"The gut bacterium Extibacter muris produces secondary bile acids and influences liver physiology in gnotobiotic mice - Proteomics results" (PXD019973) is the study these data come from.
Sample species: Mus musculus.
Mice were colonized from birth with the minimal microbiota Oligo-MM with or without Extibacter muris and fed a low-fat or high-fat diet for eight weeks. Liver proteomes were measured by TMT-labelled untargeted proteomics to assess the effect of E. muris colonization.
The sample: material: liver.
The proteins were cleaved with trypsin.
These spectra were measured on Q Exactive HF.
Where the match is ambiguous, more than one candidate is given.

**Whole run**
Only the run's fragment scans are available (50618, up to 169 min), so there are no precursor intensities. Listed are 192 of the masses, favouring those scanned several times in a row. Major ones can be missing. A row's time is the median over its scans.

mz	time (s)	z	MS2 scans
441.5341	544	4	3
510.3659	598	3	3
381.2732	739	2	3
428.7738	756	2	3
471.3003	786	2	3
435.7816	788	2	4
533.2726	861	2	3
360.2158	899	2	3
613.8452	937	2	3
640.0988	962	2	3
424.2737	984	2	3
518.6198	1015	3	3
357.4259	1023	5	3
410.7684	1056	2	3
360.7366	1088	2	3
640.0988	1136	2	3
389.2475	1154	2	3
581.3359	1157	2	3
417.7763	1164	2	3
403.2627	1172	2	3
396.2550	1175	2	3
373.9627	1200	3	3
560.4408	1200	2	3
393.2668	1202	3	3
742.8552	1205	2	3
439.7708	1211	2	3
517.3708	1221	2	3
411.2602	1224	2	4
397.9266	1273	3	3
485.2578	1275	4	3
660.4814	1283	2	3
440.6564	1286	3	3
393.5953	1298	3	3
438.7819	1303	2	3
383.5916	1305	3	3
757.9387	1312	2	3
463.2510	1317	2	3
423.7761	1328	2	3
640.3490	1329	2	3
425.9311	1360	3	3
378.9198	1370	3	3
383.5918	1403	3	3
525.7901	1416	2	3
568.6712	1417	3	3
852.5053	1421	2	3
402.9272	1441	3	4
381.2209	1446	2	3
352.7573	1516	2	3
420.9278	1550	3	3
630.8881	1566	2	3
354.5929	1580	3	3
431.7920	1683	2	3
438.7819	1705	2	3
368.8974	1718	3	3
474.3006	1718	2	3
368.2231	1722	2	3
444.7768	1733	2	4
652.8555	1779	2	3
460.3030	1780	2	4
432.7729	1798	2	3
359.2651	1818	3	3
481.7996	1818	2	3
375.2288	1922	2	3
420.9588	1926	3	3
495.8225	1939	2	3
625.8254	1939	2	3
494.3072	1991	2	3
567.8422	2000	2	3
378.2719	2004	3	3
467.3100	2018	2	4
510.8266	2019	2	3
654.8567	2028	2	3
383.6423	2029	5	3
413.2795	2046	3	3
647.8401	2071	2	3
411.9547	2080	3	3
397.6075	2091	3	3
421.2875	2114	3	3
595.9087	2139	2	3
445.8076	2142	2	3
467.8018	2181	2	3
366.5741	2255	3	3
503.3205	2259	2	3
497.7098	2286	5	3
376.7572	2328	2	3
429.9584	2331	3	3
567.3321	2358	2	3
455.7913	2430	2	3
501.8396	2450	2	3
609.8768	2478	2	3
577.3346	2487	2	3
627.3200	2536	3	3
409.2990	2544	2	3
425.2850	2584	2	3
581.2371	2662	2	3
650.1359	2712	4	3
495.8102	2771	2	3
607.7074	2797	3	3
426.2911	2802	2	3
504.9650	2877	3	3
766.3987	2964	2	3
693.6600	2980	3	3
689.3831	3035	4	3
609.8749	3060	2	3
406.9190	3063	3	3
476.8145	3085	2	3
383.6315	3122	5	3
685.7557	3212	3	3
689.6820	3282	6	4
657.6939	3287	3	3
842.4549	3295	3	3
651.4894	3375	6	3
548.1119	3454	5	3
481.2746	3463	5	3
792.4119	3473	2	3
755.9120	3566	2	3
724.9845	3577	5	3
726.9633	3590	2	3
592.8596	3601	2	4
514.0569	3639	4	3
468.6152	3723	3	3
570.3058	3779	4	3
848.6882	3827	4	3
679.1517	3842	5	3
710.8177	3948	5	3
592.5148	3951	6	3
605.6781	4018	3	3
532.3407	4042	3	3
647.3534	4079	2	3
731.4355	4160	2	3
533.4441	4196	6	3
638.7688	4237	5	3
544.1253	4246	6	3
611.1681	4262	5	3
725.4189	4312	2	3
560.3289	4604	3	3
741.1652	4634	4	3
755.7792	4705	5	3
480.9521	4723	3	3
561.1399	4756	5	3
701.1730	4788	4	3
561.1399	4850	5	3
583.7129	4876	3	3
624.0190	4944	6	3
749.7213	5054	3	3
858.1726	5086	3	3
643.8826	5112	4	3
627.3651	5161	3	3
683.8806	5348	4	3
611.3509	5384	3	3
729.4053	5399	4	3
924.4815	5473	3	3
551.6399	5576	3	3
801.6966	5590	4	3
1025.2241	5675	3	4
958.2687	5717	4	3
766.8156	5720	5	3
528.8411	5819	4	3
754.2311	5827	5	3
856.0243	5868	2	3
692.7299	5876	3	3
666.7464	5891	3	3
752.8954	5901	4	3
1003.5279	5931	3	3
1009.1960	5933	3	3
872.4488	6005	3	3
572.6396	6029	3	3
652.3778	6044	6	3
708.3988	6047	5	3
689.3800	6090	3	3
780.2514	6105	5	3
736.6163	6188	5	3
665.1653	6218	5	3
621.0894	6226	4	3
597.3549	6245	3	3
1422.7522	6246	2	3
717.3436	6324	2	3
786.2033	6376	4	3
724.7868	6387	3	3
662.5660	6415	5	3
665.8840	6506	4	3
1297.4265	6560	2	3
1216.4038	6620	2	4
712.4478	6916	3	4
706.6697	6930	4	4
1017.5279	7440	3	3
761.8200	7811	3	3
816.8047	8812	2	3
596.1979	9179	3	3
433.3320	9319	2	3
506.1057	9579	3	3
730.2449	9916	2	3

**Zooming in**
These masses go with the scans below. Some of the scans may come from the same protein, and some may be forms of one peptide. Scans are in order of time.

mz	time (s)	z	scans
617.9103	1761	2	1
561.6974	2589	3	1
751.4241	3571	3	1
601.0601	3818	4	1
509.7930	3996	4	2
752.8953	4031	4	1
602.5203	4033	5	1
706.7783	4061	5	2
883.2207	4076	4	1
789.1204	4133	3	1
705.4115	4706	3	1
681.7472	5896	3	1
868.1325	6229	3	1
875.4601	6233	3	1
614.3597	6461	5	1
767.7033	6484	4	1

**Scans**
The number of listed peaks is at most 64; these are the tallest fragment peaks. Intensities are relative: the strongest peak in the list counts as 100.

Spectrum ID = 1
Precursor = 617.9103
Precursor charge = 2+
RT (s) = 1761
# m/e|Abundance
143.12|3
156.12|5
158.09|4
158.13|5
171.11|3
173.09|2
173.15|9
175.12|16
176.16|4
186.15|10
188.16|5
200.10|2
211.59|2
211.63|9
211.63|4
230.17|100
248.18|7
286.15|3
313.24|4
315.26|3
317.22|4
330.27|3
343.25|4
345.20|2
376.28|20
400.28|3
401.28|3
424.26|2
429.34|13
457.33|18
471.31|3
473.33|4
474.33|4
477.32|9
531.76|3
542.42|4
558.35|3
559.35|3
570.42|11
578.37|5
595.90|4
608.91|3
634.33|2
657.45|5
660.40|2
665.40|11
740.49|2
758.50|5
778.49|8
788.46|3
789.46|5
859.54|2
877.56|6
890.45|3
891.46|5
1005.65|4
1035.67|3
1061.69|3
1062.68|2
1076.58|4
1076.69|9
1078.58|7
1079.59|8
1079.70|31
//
Possible identities:
1) K(tmt)VISTTK(tmt)	probable
Interpreted peaks: 230.17 [whole tag]; 330.27 [a1]; 376.28 [y1]; 429.34 [a2]; 457.33 [b2]; 477.32 [y2]; 542.42 [a3]; 570.42 [b3]; 578.37 [y3]; 608.91 [precursor-H2O++]; 657.45 [b4]; 665.40 [y4]; 740.49 [b5-H2O]; 758.50 [b5]; 778.49 [y5]; 859.54 [b6]; 877.56 [y6]

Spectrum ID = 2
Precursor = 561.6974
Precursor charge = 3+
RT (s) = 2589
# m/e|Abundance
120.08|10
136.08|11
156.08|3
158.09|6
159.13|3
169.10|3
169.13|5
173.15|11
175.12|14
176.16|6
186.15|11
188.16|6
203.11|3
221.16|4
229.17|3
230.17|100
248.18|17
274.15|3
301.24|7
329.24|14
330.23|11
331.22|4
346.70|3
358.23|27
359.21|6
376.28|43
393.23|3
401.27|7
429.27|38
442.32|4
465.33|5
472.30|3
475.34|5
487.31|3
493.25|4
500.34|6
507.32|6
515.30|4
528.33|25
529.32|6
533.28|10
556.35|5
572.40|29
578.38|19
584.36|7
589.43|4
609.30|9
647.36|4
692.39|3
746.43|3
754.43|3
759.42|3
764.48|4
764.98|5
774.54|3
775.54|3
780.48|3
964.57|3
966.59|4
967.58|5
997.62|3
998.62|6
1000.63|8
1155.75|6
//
Possible identities:
1) (tmt)-QAVPEK(tmt)PVK(tmt)	confident
Interpreted peaks: 230.17 [whole tag]; 330.23 [a1]; 358.23 [b1]; 376.28 [y1]; 401.27 [a2]; 429.27 [b2]; 465.33 [y4++]; 475.34 [y2]; 500.34 [a3]; 528.33 [b3]; 556.35 [b6++]; 572.40 [y3]; 578.38 [y6++]; 584.36 [internal PEK(tmt)]; 754.43 [b5]; 780.48 [internal PEK(tmt)PV]; 1155.75 [y6]

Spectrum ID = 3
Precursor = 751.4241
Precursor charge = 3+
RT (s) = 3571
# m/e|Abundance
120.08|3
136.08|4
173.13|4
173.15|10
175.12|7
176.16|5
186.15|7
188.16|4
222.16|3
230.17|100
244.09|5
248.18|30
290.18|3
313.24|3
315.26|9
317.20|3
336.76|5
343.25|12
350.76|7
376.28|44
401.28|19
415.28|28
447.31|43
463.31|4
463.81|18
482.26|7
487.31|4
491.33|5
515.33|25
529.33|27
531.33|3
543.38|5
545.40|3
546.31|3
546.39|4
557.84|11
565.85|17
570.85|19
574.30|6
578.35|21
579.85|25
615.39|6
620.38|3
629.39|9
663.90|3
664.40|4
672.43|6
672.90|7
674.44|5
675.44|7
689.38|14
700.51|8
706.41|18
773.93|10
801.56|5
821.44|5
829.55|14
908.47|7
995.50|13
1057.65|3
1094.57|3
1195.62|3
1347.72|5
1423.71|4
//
Possible identities:
1) (tmt)-LK(tmt)EPMTVSSDQMAK(tmt)	confident
Interpreted peaks: 230.17 [whole tag]; 244.09 [internal DQ]; 315.26 [a1]; 343.25 [b1]; 350.76 [b2++]; 376.28 [y1]; 415.28 [b3++]; 447.31 [y2]; 463.81 [b4++]; 487.31 [internal K(tmt)E]; 529.33 [b5++]; 570.85 [b6-H2O++]; 578.35 [y3]; 579.85 [b6++]; 620.38 [b7-H2O++]; 629.39 [b7++]; 663.90 [b8-H2O++]; 664.40 [b8-H2O++ iso1]; 672.90 [b8++]; 689.38 [y4-NH3]; 700.51 [b2]; 706.41 [y4]; 773.93 [b10++]; 801.56 [a3]; 821.44 [y5]; 829.55 [b3]; 908.47 [y6]; 995.50 [y7]; 1057.65 [b5]; 1094.57 [y8]; 1195.62 [y9]; 1423.71 [y11]

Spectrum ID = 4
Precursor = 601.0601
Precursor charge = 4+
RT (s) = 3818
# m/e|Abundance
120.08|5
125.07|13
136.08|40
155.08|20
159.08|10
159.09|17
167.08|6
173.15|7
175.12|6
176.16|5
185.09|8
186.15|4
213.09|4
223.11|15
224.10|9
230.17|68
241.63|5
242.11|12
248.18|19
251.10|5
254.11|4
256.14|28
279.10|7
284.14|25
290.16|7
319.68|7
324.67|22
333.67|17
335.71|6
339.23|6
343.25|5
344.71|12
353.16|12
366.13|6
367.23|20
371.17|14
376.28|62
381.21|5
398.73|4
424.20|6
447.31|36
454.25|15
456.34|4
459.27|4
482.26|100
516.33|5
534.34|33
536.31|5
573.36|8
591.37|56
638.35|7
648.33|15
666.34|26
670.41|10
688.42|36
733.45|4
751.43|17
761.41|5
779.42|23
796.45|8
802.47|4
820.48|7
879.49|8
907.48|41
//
Possible identities:
1) (tmt)-HDPSLQPWSASYDPGSAK(tmt)	confident
Interpreted peaks: 136.08 [Imm-Y]; 155.08 [internal PG]; 159.08 [internal SA]; 159.09 [Imm-W]; 167.08 [internal PS-H2O]; 185.09 [internal PS]; 213.09 [internal DP]; 223.11 [internal SY-CO]; 224.10 [internal PGS-H2O]; 230.17 [whole tag]; 241.63 [b2++]; 242.11 [internal PGS]; 251.10 [internal SY]; 256.14 [internal PW-CO]; 279.10 [internal YD]; 284.14 [internal PW]; 290.16 [b3++]; 324.67 [b4-H2O++]; 333.67 [b4++]; 335.71 [y5-H2O++]; 339.23 [a1]; 344.71 [y5++]; 353.16 [internal PWS-H2O]; 366.13 [internal SYD]; 367.23 [b1]; 371.17 [internal PWS]; 376.28 [y1]; 381.21 [b5-H2O++]; 447.31 [y2]; 454.25 [b6++]; 482.26 [b2]; 516.33 [y3-H2O]; 534.34 [y3]; 573.36 [y4-H2O]; 591.37 [y4]; 638.35 [a4]; 648.33 [b4-H2O]; 666.34 [b4]; 670.41 [y5-H2O]; 688.42 [y5]; 751.43 [a5]; 761.41 [b5-H2O]; 779.42 [b5]; 879.49 [a6]; 907.48 [b6]

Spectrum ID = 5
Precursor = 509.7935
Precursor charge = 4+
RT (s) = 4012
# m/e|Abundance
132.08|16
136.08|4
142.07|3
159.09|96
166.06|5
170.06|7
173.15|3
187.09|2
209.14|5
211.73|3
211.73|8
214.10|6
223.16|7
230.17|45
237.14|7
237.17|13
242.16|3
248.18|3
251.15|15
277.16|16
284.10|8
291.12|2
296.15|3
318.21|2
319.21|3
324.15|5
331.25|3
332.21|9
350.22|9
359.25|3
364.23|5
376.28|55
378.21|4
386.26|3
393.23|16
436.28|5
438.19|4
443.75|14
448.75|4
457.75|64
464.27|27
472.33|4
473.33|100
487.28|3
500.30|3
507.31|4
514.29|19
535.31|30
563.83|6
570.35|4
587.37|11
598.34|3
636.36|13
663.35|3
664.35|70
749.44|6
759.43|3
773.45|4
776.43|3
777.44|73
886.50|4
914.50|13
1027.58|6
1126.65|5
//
Possible identities:
1) (tmt)-YAAELHLVHWNPK(tmt)	confident
Interpreted peaks: 136.08 [Imm-Y]; 159.09 [Imm-W]; 209.14 [internal VH-CO]; 223.16 [internal LH-CO]; 230.17 [whole tag]; 237.14 [internal VH]; 237.17 [y2++]; 251.15 [internal LH]; 296.15 [internal HW-CO]; 324.15 [internal HW]; 350.22 [internal HLV]; 359.25 [y1-NH3]; 364.23 [internal LHL]; 376.28 [y1]; 393.23 [b1]; 436.28 [a2]; 438.19 [internal HWN]; 448.75 [b6-H2O++]; 457.75 [b6++]; 464.27 [b2]; 473.33 [y2]; 487.28 [internal HLVH]; 507.31 [a3]; 514.29 [b7++]; 535.31 [b3]; 563.83 [b8++]; 570.35 [y3-NH3]; 587.37 [y3]; 636.36 [a4]; 664.35 [b4]; 749.44 [a5]; 759.43 [b5-H2O]; 773.45 [y4]; 777.44 [b5]; 886.50 [a6]; 914.50 [b6]; 1027.58 [b7]; 1126.65 [b8]

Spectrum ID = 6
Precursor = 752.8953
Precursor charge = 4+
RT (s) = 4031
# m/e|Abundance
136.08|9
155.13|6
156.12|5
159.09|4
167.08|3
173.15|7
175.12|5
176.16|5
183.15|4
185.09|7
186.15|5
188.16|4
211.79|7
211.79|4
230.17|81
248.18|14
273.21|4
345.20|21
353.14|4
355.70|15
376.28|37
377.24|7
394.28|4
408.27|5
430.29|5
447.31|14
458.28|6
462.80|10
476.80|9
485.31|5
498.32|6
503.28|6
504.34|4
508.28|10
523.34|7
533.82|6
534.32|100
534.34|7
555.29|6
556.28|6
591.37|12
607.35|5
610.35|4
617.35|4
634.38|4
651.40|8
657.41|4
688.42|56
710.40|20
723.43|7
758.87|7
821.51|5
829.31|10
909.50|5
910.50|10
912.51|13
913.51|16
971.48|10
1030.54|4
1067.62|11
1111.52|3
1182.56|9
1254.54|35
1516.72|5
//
Relative to scan 4, the neutral mass is about 607.34 Da heavier. Recurring here: that scan's y1, y2, y3, y4 and y5.
Possible identities:
1) (tmt)-DIK(tmt)HDPSLQPWSASYDPGSAK(tmt) plus a sodium ion in place of a proton (+21.982 Da), site not determined	probable
Interpreted peaks: 136.08 [Imm-Y]; 159.09 [Imm-W]; 167.08 [internal PS-H2O]; 185.09 [internal PS]; 230.17 [whole tag]; 345.20 [b1]; 376.28 [y1]; 408.27 [b3++]; 430.29 [a2]; 447.31 [y2]; 458.28 [b2]; 476.80 [b4++]; 534.32 [b5++]; 534.34 [y3]; 591.37 [y4]; 610.35 [internal K(tmt)HD]; 617.35 [b7-H2O++]; 688.42 [y5]; 723.43 [internal IK(tmt)HD]; 758.87 [y12++]; 971.48 [y16++]; 1067.62 [b5]; 1516.72 [y12]

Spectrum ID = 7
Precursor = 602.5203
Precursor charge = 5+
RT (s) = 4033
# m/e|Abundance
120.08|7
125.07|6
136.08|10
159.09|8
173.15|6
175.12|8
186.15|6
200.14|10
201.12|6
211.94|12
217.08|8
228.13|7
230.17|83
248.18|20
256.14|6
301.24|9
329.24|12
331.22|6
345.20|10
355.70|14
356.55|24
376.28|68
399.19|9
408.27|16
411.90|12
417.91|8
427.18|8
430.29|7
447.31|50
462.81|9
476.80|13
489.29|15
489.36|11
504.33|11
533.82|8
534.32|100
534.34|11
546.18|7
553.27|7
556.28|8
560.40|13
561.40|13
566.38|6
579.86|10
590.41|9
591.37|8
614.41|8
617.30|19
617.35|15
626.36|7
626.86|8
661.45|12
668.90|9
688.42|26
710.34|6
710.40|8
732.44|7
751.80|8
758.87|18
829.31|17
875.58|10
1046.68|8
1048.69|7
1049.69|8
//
Same neutral mass as scan 6, in a different charge state and at about the same time. The peaks in common include scan 6's b4++, b5++, y1, y2, y3, y4, y5 and y12++.
Possible identities:
1) (tmt)-DIK(tmt)HDPSLQPWSASYDPGSAK(tmt) with a sodium ion in place of a proton (+21.982 Da); the site is not settled	probable
Interpreted peaks: 136.08 [Imm-Y]; 159.09 [Imm-W]; 201.12 [internal SL]; 230.17 [whole tag]; 345.20 [b1]; 356.55 [b5+++]; 376.28 [y1]; 408.27 [b3++]; 417.91 [b7+++]; 430.29 [a2]; 447.31 [y2]; 476.80 [b4++]; 534.32 [b5++]; 534.34 [y3]; 591.37 [y4]; 617.30 [y10++]; 617.35 [b7-H2O++]; 626.36 [b7++]; 626.86 [b7++ iso1]; 688.42 [y5]; 710.34 [y11++]; 758.87 [y12++]

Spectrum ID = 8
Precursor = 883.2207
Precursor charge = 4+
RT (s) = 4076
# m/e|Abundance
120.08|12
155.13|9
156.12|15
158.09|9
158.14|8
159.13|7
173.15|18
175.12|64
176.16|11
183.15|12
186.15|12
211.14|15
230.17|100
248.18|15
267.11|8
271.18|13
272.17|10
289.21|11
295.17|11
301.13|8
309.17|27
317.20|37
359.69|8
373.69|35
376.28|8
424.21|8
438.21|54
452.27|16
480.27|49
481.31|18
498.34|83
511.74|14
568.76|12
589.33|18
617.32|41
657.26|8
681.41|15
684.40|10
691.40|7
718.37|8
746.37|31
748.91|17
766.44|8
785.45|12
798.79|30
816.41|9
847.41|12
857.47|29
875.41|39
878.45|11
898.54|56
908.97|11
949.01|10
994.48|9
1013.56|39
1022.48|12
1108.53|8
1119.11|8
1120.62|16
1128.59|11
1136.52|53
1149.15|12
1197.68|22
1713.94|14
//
Possible identities:
1) (tmt)-SYHEEFNPPK(tmt)EPMK(tmt)DDITGEPLIR	confident
Interpreted peaks: 120.08 [Imm-F]; 158.09 [y1-NH3]; 175.12 [y1]; 183.15 [internal PL-CO]; 211.14 [internal PL]; 230.17 [whole tag]; 267.11 [internal HE]; 271.18 [y2-NH3]; 289.21 [a1]; 301.13 [internal YH]; 309.17 [b3++]; 317.20 [b1]; 373.69 [b4++]; 438.21 [b5++]; 452.27 [a2]; 480.27 [b2]; 481.31 [y4-NH3]; 498.34 [y4]; 511.74 [b6++]; 568.76 [b7++]; 589.33 [a3]; 617.32 [b3]; 681.41 [internal PPK(tmt)E]; 684.40 [y6]; 718.37 [a4]; 746.37 [b4]; 766.44 [y16+++]; 785.45 [y7]; 798.79 [y17+++]; 816.41 [internal PMK(tmt)DD]; 847.41 [a5]; 857.47 [y13++]; 875.41 [b5]; 898.54 [y8]; 908.97 [b11++]; 994.48 [a6]; 1013.56 [y9]; 1022.48 [b6]; 1108.53 [a7]; 1128.59 [y10]; 1136.52 [b7]; 1149.15 [y16++]; 1197.68 [y17++]; 1713.94 [y13]

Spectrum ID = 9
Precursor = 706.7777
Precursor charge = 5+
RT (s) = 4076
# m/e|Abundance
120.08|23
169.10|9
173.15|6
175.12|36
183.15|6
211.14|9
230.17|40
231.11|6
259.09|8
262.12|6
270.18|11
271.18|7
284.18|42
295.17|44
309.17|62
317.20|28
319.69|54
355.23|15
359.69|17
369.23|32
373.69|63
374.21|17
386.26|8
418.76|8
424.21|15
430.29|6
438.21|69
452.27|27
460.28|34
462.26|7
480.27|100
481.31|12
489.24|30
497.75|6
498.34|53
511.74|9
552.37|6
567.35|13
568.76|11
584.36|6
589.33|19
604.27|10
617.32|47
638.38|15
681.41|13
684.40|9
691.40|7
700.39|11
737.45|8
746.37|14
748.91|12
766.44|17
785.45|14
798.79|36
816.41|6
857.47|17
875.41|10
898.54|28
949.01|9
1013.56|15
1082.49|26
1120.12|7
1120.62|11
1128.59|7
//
Same neutral mass as scan 8, in a different charge state and at about the same time. Shared peaks include scan 8's y6, y7, y8, y9, y10, y13++, y16+++ and y17+++.
Possible identities:
1) (tmt)-SYHEEFNPPK(tmt)EPMK(tmt)DDITGEPLIR	confident
Interpreted peaks: 120.08 [Imm-F]; 175.12 [y1]; 183.15 [internal PL-CO]; 211.14 [internal PL]; 230.17 [whole tag]; 259.09 [internal EE]; 262.12 [internal FN]; 271.18 [y2-NH3]; 309.17 [b3++]; 317.20 [b1]; 373.69 [b4++]; 438.21 [b5++]; 452.27 [a2]; 462.26 [b2-H2O]; 480.27 [b2]; 481.31 [y4-NH3]; 498.34 [y4]; 511.74 [b6++]; 552.37 [internal PPK(tmt)]; 568.76 [b7++]; 584.36 [internal PK(tmt)E]; 589.33 [a3]; 617.32 [b3]; 681.41 [internal PPK(tmt)E]; 684.40 [y6]; 746.37 [b4]; 766.44 [y16+++]; 785.45 [y7]; 798.79 [y17+++]; 816.41 [internal PMK(tmt)DD]; 857.47 [y13++]; 875.41 [b5]; 898.54 [y8]; 1013.56 [y9]; 1128.59 [y10]

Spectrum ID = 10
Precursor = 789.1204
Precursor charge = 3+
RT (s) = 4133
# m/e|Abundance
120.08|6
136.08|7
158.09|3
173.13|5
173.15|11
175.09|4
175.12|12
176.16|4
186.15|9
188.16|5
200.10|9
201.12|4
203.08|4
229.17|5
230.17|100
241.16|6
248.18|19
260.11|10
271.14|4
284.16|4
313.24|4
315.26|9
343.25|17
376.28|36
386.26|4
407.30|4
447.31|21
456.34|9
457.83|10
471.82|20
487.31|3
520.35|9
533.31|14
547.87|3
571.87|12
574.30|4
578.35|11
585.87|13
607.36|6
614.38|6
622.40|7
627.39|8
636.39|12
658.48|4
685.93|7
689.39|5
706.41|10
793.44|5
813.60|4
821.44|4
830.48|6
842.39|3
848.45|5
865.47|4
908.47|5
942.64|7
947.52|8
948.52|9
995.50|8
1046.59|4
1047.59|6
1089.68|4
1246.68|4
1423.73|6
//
Against scan 3, the neutral mass is about 113.09 Da heavier. Recurring here: that scan's y1, y2, y3, y4, y5, y6, y7 and y11. Shifted by that mass, divided by the ion's charge: that scan's b2 to 813.60 (b3 here), b2++ to 407.30 (b3++ here), b3 to 942.64 (b4 here), b3++ to 471.82 (b4++ here), b4++ to 520.35 (b5++ here).
Possible identities:
1) (tmt)-LLK(tmt)EPMTVSSDQMAK(tmt)	confident
Interpreted peaks: 230.17 [whole tag]; 315.26 [a1]; 343.25 [b1]; 376.28 [y1]; 407.30 [b3++]; 447.31 [y2]; 456.34 [b2]; 471.82 [b4++]; 520.35 [b5++]; 578.35 [y3]; 585.87 [b6++]; 627.39 [b7-H2O++]; 636.39 [b7++]; 685.93 [b8++]; 689.39 [y4-NH3]; 706.41 [y4]; 813.60 [b3]; 821.44 [y5]; 830.48 [b11++]; 908.47 [y6]; 942.64 [b4]; 995.50 [y7]; 1423.73 [y11]

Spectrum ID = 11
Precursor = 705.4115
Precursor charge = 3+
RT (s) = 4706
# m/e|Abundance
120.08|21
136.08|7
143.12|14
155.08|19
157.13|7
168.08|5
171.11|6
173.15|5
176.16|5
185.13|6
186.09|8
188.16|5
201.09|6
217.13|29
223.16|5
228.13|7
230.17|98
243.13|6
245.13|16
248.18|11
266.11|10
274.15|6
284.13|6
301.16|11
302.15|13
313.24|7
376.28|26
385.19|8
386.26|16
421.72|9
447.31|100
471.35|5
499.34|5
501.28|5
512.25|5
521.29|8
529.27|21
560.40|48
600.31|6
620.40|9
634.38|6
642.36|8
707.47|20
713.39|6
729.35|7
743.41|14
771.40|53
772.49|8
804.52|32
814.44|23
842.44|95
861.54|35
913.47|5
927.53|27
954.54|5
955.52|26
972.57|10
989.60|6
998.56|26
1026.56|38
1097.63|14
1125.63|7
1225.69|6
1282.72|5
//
Possible identities:
1) GSRVEIEAIAVQGPFIK(tmt)A	confident
Interpreted peaks: 120.08 [Imm-F]; 143.12 [internal AV-CO]; 155.08 [internal GP]; 157.13 [internal AI-CO]; 171.11 [internal AV]; 185.13 [internal AI]; 186.09 [internal QG]; 201.09 [internal EA]; 217.13 [internal PF-CO]; 228.13 [internal VQ]; 230.17 [whole tag]; 243.13 [internal EI]; 245.13 [internal PF]; 284.13 [b3-NH3]; 301.16 [b3]; 302.15 [internal GPF]; 421.72 [b8++]; 447.31 [y2]; 471.35 [internal IK(tmt)]; 501.28 [a5]; 512.25 [b5-NH3]; 529.27 [b5]; 560.40 [y3]; 642.36 [b6]; 707.47 [y4]; 743.41 [a7]; 771.40 [b7]; 804.52 [y5]; 814.44 [a8]; 842.44 [b8]; 861.54 [y6]; 927.53 [a9]; 955.52 [b9]; 972.57 [y7-NH3]; 989.60 [y7]; 998.56 [a10]; 1026.56 [b10]; 1097.63 [a11]; 1125.63 [b11]

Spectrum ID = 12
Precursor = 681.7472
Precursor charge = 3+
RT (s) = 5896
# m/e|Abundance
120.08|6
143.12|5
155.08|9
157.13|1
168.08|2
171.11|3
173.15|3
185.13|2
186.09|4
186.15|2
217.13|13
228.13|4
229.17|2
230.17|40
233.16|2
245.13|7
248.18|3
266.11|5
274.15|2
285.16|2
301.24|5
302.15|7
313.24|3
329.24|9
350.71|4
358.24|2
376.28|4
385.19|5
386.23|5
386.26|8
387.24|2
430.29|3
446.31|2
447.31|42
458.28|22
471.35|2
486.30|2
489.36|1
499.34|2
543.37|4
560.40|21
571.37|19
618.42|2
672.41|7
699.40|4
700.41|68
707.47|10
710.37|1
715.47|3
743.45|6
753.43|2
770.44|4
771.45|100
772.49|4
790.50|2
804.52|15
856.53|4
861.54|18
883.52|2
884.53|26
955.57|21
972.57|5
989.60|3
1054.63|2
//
Relative to scan 11, the neutral mass is about 70.99 Da lighter. The peaks in common include scan 11's y2, y3, y4, y5, y6 and y7. Shifted by that mass: that scan's b5 to 458.28 (b2 here), b6 to 571.37 (b3 here), b7 to 700.41 (b4 here), b8 to 771.45 (b5 here), b9 to 884.53 (b6 here).
Possible identities:
1) (tmt)-VEIEAIAVQGPFIK(tmt)A	confident
Interpreted peaks: 120.08 [Imm-F]; 143.12 [internal AV-CO]; 155.08 [internal GP]; 157.13 [internal AI-CO]; 171.11 [internal AV]; 185.13 [internal AI]; 186.09 [internal QG]; 217.13 [internal PF-CO]; 228.13 [internal VQ]; 230.17 [whole tag]; 245.13 [internal PF]; 285.16 [internal VQG]; 301.24 [a1]; 302.15 [internal GPF]; 329.24 [b1]; 430.29 [a2]; 447.31 [y2]; 458.28 [b2]; 471.35 [internal IK(tmt)]; 543.37 [a3]; 560.40 [y3]; 571.37 [b3]; 618.42 [internal FIK(tmt)]; 672.41 [y11++]; 700.41 [b4]; 707.47 [y4]; 715.47 [internal PFIK(tmt)]; 743.45 [a5]; 753.43 [b5-H2O]; 771.45 [b5]; 804.52 [y5]; 856.53 [a6]; 861.54 [y6]; 884.53 [b6]; 955.57 [b7]; 972.57 [y7-NH3]; 989.60 [y7]; 1054.63 [b8]

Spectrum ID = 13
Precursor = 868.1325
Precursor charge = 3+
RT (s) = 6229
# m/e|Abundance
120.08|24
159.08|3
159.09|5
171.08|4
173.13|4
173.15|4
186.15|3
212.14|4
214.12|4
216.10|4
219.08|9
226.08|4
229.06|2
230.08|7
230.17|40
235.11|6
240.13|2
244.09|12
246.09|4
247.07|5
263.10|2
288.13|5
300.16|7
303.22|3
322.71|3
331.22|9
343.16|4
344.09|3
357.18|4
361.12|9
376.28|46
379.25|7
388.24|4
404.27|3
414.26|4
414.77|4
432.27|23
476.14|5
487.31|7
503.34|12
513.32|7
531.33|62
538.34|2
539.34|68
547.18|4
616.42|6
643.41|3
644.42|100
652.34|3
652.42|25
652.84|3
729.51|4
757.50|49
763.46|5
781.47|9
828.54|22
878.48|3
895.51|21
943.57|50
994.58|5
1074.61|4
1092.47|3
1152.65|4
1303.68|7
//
Possible identities:
1) (tmt)-TTVLLADMNDFGTVNEIYK(tmt)	confident
Interpreted peaks: 120.08 [Imm-F]; 159.08 [internal GT]; 214.12 [internal VN]; 216.10 [internal NE-CO]; 219.08 [internal DM-CO]; 226.08 [internal NE-H2O]; 230.08 [internal ND]; 230.17 [whole tag]; 235.11 [internal DF-CO]; 244.09 [internal NE]; 246.09 [internal MN]; 247.07 [internal DM]; 263.10 [internal DF]; 300.16 [internal LAD]; 303.22 [a1]; 331.22 [b1]; 343.16 [internal VNE]; 357.18 [internal NEI]; 361.12 [internal DMN]; 376.28 [y1]; 404.27 [a2]; 414.26 [b2-H2O]; 432.27 [b2]; 476.14 [internal DMND]; 503.34 [a3]; 513.32 [b3-H2O]; 531.33 [b3]; 539.34 [y2]; 616.42 [a4]; 644.42 [b4]; 652.42 [y3]; 729.51 [a5]; 757.50 [b5]; 763.46 [y4-H2O]; 781.47 [y4]; 828.54 [b6]; 878.48 [y5-NH3]; 895.51 [y5]; 943.57 [b7]; 994.58 [y6]; 1074.61 [b8]; 1152.65 [y8]; 1303.68 [b10]

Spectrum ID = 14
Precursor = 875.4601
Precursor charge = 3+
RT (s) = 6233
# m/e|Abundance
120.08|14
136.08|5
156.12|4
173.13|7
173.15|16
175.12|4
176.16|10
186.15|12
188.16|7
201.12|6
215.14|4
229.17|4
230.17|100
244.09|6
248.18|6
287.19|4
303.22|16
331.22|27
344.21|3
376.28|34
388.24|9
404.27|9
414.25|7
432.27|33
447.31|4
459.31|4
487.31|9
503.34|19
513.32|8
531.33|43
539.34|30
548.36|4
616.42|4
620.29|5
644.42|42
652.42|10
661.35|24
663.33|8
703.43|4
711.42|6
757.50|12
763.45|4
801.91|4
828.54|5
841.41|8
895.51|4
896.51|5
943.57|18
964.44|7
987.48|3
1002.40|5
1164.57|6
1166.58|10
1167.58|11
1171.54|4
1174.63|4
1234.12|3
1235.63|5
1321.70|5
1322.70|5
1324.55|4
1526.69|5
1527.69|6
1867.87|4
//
Possible identities: unassigned

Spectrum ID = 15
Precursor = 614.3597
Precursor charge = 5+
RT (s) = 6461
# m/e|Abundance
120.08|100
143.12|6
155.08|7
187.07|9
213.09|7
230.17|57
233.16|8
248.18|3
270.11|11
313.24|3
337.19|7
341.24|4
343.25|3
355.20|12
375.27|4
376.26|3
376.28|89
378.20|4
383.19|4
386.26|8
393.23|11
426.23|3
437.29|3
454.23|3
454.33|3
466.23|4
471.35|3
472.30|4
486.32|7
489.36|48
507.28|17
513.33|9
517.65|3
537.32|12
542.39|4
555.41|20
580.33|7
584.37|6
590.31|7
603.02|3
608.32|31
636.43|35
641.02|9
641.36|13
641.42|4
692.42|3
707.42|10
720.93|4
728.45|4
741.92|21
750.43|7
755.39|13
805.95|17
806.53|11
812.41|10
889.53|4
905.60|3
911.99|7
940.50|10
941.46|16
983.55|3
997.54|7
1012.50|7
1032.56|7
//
Possible identities:
1) (tmt)-YNTFGEALK(tmt)QPDGIAVVGIFLK(tmt)	confident
Interpreted peaks: 120.08 [Imm-F]; 187.07 [internal GE]; 213.09 [internal PD]; 230.17 [whole tag]; 270.11 [internal PDG]; 376.28 [y1]; 383.19 [internal PDGI]; 393.23 [b1]; 454.23 [internal PDGIA]; 471.35 [y2-H2O]; 486.32 [internal K(tmt)Q]; 489.36 [y2]; 507.28 [b2]; 542.39 [internal ALK(tmt)]; 580.33 [a3]; 590.31 [b3-H2O]; 608.32 [b3]; 636.43 [y3]; 720.93 [y12-NH3++]; 741.92 [b9++]; 755.39 [b4]; 805.95 [b10++]; 806.53 [y5]; 812.41 [b5]; 905.60 [y6]; 911.99 [b12++]; 940.50 [b13++]; 941.46 [b6]; 1012.50 [b7]; 1032.56 [b15++]

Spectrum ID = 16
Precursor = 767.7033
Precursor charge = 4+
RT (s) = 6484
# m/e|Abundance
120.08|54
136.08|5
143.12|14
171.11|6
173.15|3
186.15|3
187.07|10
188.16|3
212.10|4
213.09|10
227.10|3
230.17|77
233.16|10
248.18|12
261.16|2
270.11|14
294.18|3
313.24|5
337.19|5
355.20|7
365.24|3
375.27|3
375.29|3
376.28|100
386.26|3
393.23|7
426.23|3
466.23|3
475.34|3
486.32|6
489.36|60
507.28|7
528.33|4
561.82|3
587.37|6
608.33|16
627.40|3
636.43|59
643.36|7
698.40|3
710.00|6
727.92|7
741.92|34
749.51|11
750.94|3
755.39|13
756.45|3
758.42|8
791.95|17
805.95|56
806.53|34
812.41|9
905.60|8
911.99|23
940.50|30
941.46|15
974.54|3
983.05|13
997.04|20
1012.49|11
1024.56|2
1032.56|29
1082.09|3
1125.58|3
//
The same neutral mass as scan 15, at another charge and at about the same time. Shared peaks include scan 15's b12++, b13++, b15++, y1, y2, y3, y5 and y6.
Possible identities:
1) (tmt)-YNTFGEALK(tmt)QPDGIAVVGIFLK(tmt)	confident
Interpreted peaks: 120.08 [Imm-F]; 136.08 [Imm-Y]; 143.12 [internal GI-CO]; 171.11 [internal GI]; 187.07 [internal GE]; 213.09 [internal PD]; 230.17 [whole tag]; 233.16 [internal IF-CO]; 261.16 [internal IF]; 270.11 [internal PDG]; 365.24 [a1]; 376.28 [y1]; 393.23 [b1]; 486.32 [internal K(tmt)Q]; 489.36 [y2]; 507.28 [b2]; 608.33 [b3]; 636.43 [y3]; 698.40 [internal K(tmt)QPD]; 741.92 [b9++]; 749.51 [y4]; 755.39 [b4]; 805.95 [b10++]; 806.53 [y5]; 812.41 [b5]; 905.60 [y6]; 911.99 [b12++]; 940.50 [b13++]; 941.46 [b6]; 997.04 [b14++]; 1012.49 [b7]; 1032.56 [b15++]; 1082.09 [b16++]; 1125.58 [b8]

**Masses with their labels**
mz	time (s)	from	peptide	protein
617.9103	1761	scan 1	K(tmt)VISTTK(tmt)	Rida (or a close relative)
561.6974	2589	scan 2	(tmt)-QAVPEK(tmt)PVK(tmt)	Sub1
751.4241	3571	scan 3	(tmt)-LK(tmt)EPMTVSSDQMAK(tmt)	Ca3
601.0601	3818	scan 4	(tmt)-HDPSLQPWSASYDPGSAK(tmt)	Ca3
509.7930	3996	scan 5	(tmt)-YAAELHLVHWNPK(tmt)	Ca3
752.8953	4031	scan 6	(tmt)-DIK(tmt)HDPSLQPWSASYDPGSAK(tmt) with a sodium ion in place of a proton (+21.982 Da); the site is not settled	Ca3
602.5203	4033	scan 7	(tmt)-DIK(tmt)HDPSLQPWSASYDPGSAK(tmt) and a sodium ion in place of a proton (+21.982 Da), position not fixed by the fragments	Ca3
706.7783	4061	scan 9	(tmt)-SYHEEFNPPK(tmt)EPMK(tmt)DDITGEPLIR	Ak2
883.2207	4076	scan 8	(tmt)-SYHEEFNPPK(tmt)EPMK(tmt)DDITGEPLIR	Ak2
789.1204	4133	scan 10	(tmt)-LLK(tmt)EPMTVSSDQMAK(tmt)	Ca3
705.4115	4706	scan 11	GSRVEIEAIAVQGPFIK(tmt)A	Rida
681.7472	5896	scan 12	(tmt)-VEIEAIAVQGPFIK(tmt)A	Rida
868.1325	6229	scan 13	(tmt)-TTVLLADMNDFGTVNEIYK(tmt)	Rida
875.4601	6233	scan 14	unassigned	-
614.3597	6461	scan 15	(tmt)-YNTFGEALK(tmt)QPDGIAVVGIFLK(tmt)	Ca3
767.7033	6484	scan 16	(tmt)-YNTFGEALK(tmt)QPDGIAVVGIFLK(tmt)	Ca3

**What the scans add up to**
- Scans 1, 11, 12 and 13: 4 peptides of 2-iminobutanoate/2-iminopropanoate deaminase (Rida, P52760). These scans cover residues 7-13, 79-97 and 118-135 of its 135 residues. 1 of the peptides could also come from a close relative.
- Scans 3, 4, 5, 6, 7, 10, 15 and 16: 6 peptides of Carbonic anhydrase 3 (Ca3, P16015). These scans cover residues 37-57, 114-148 and 210-224 of its 260 residues.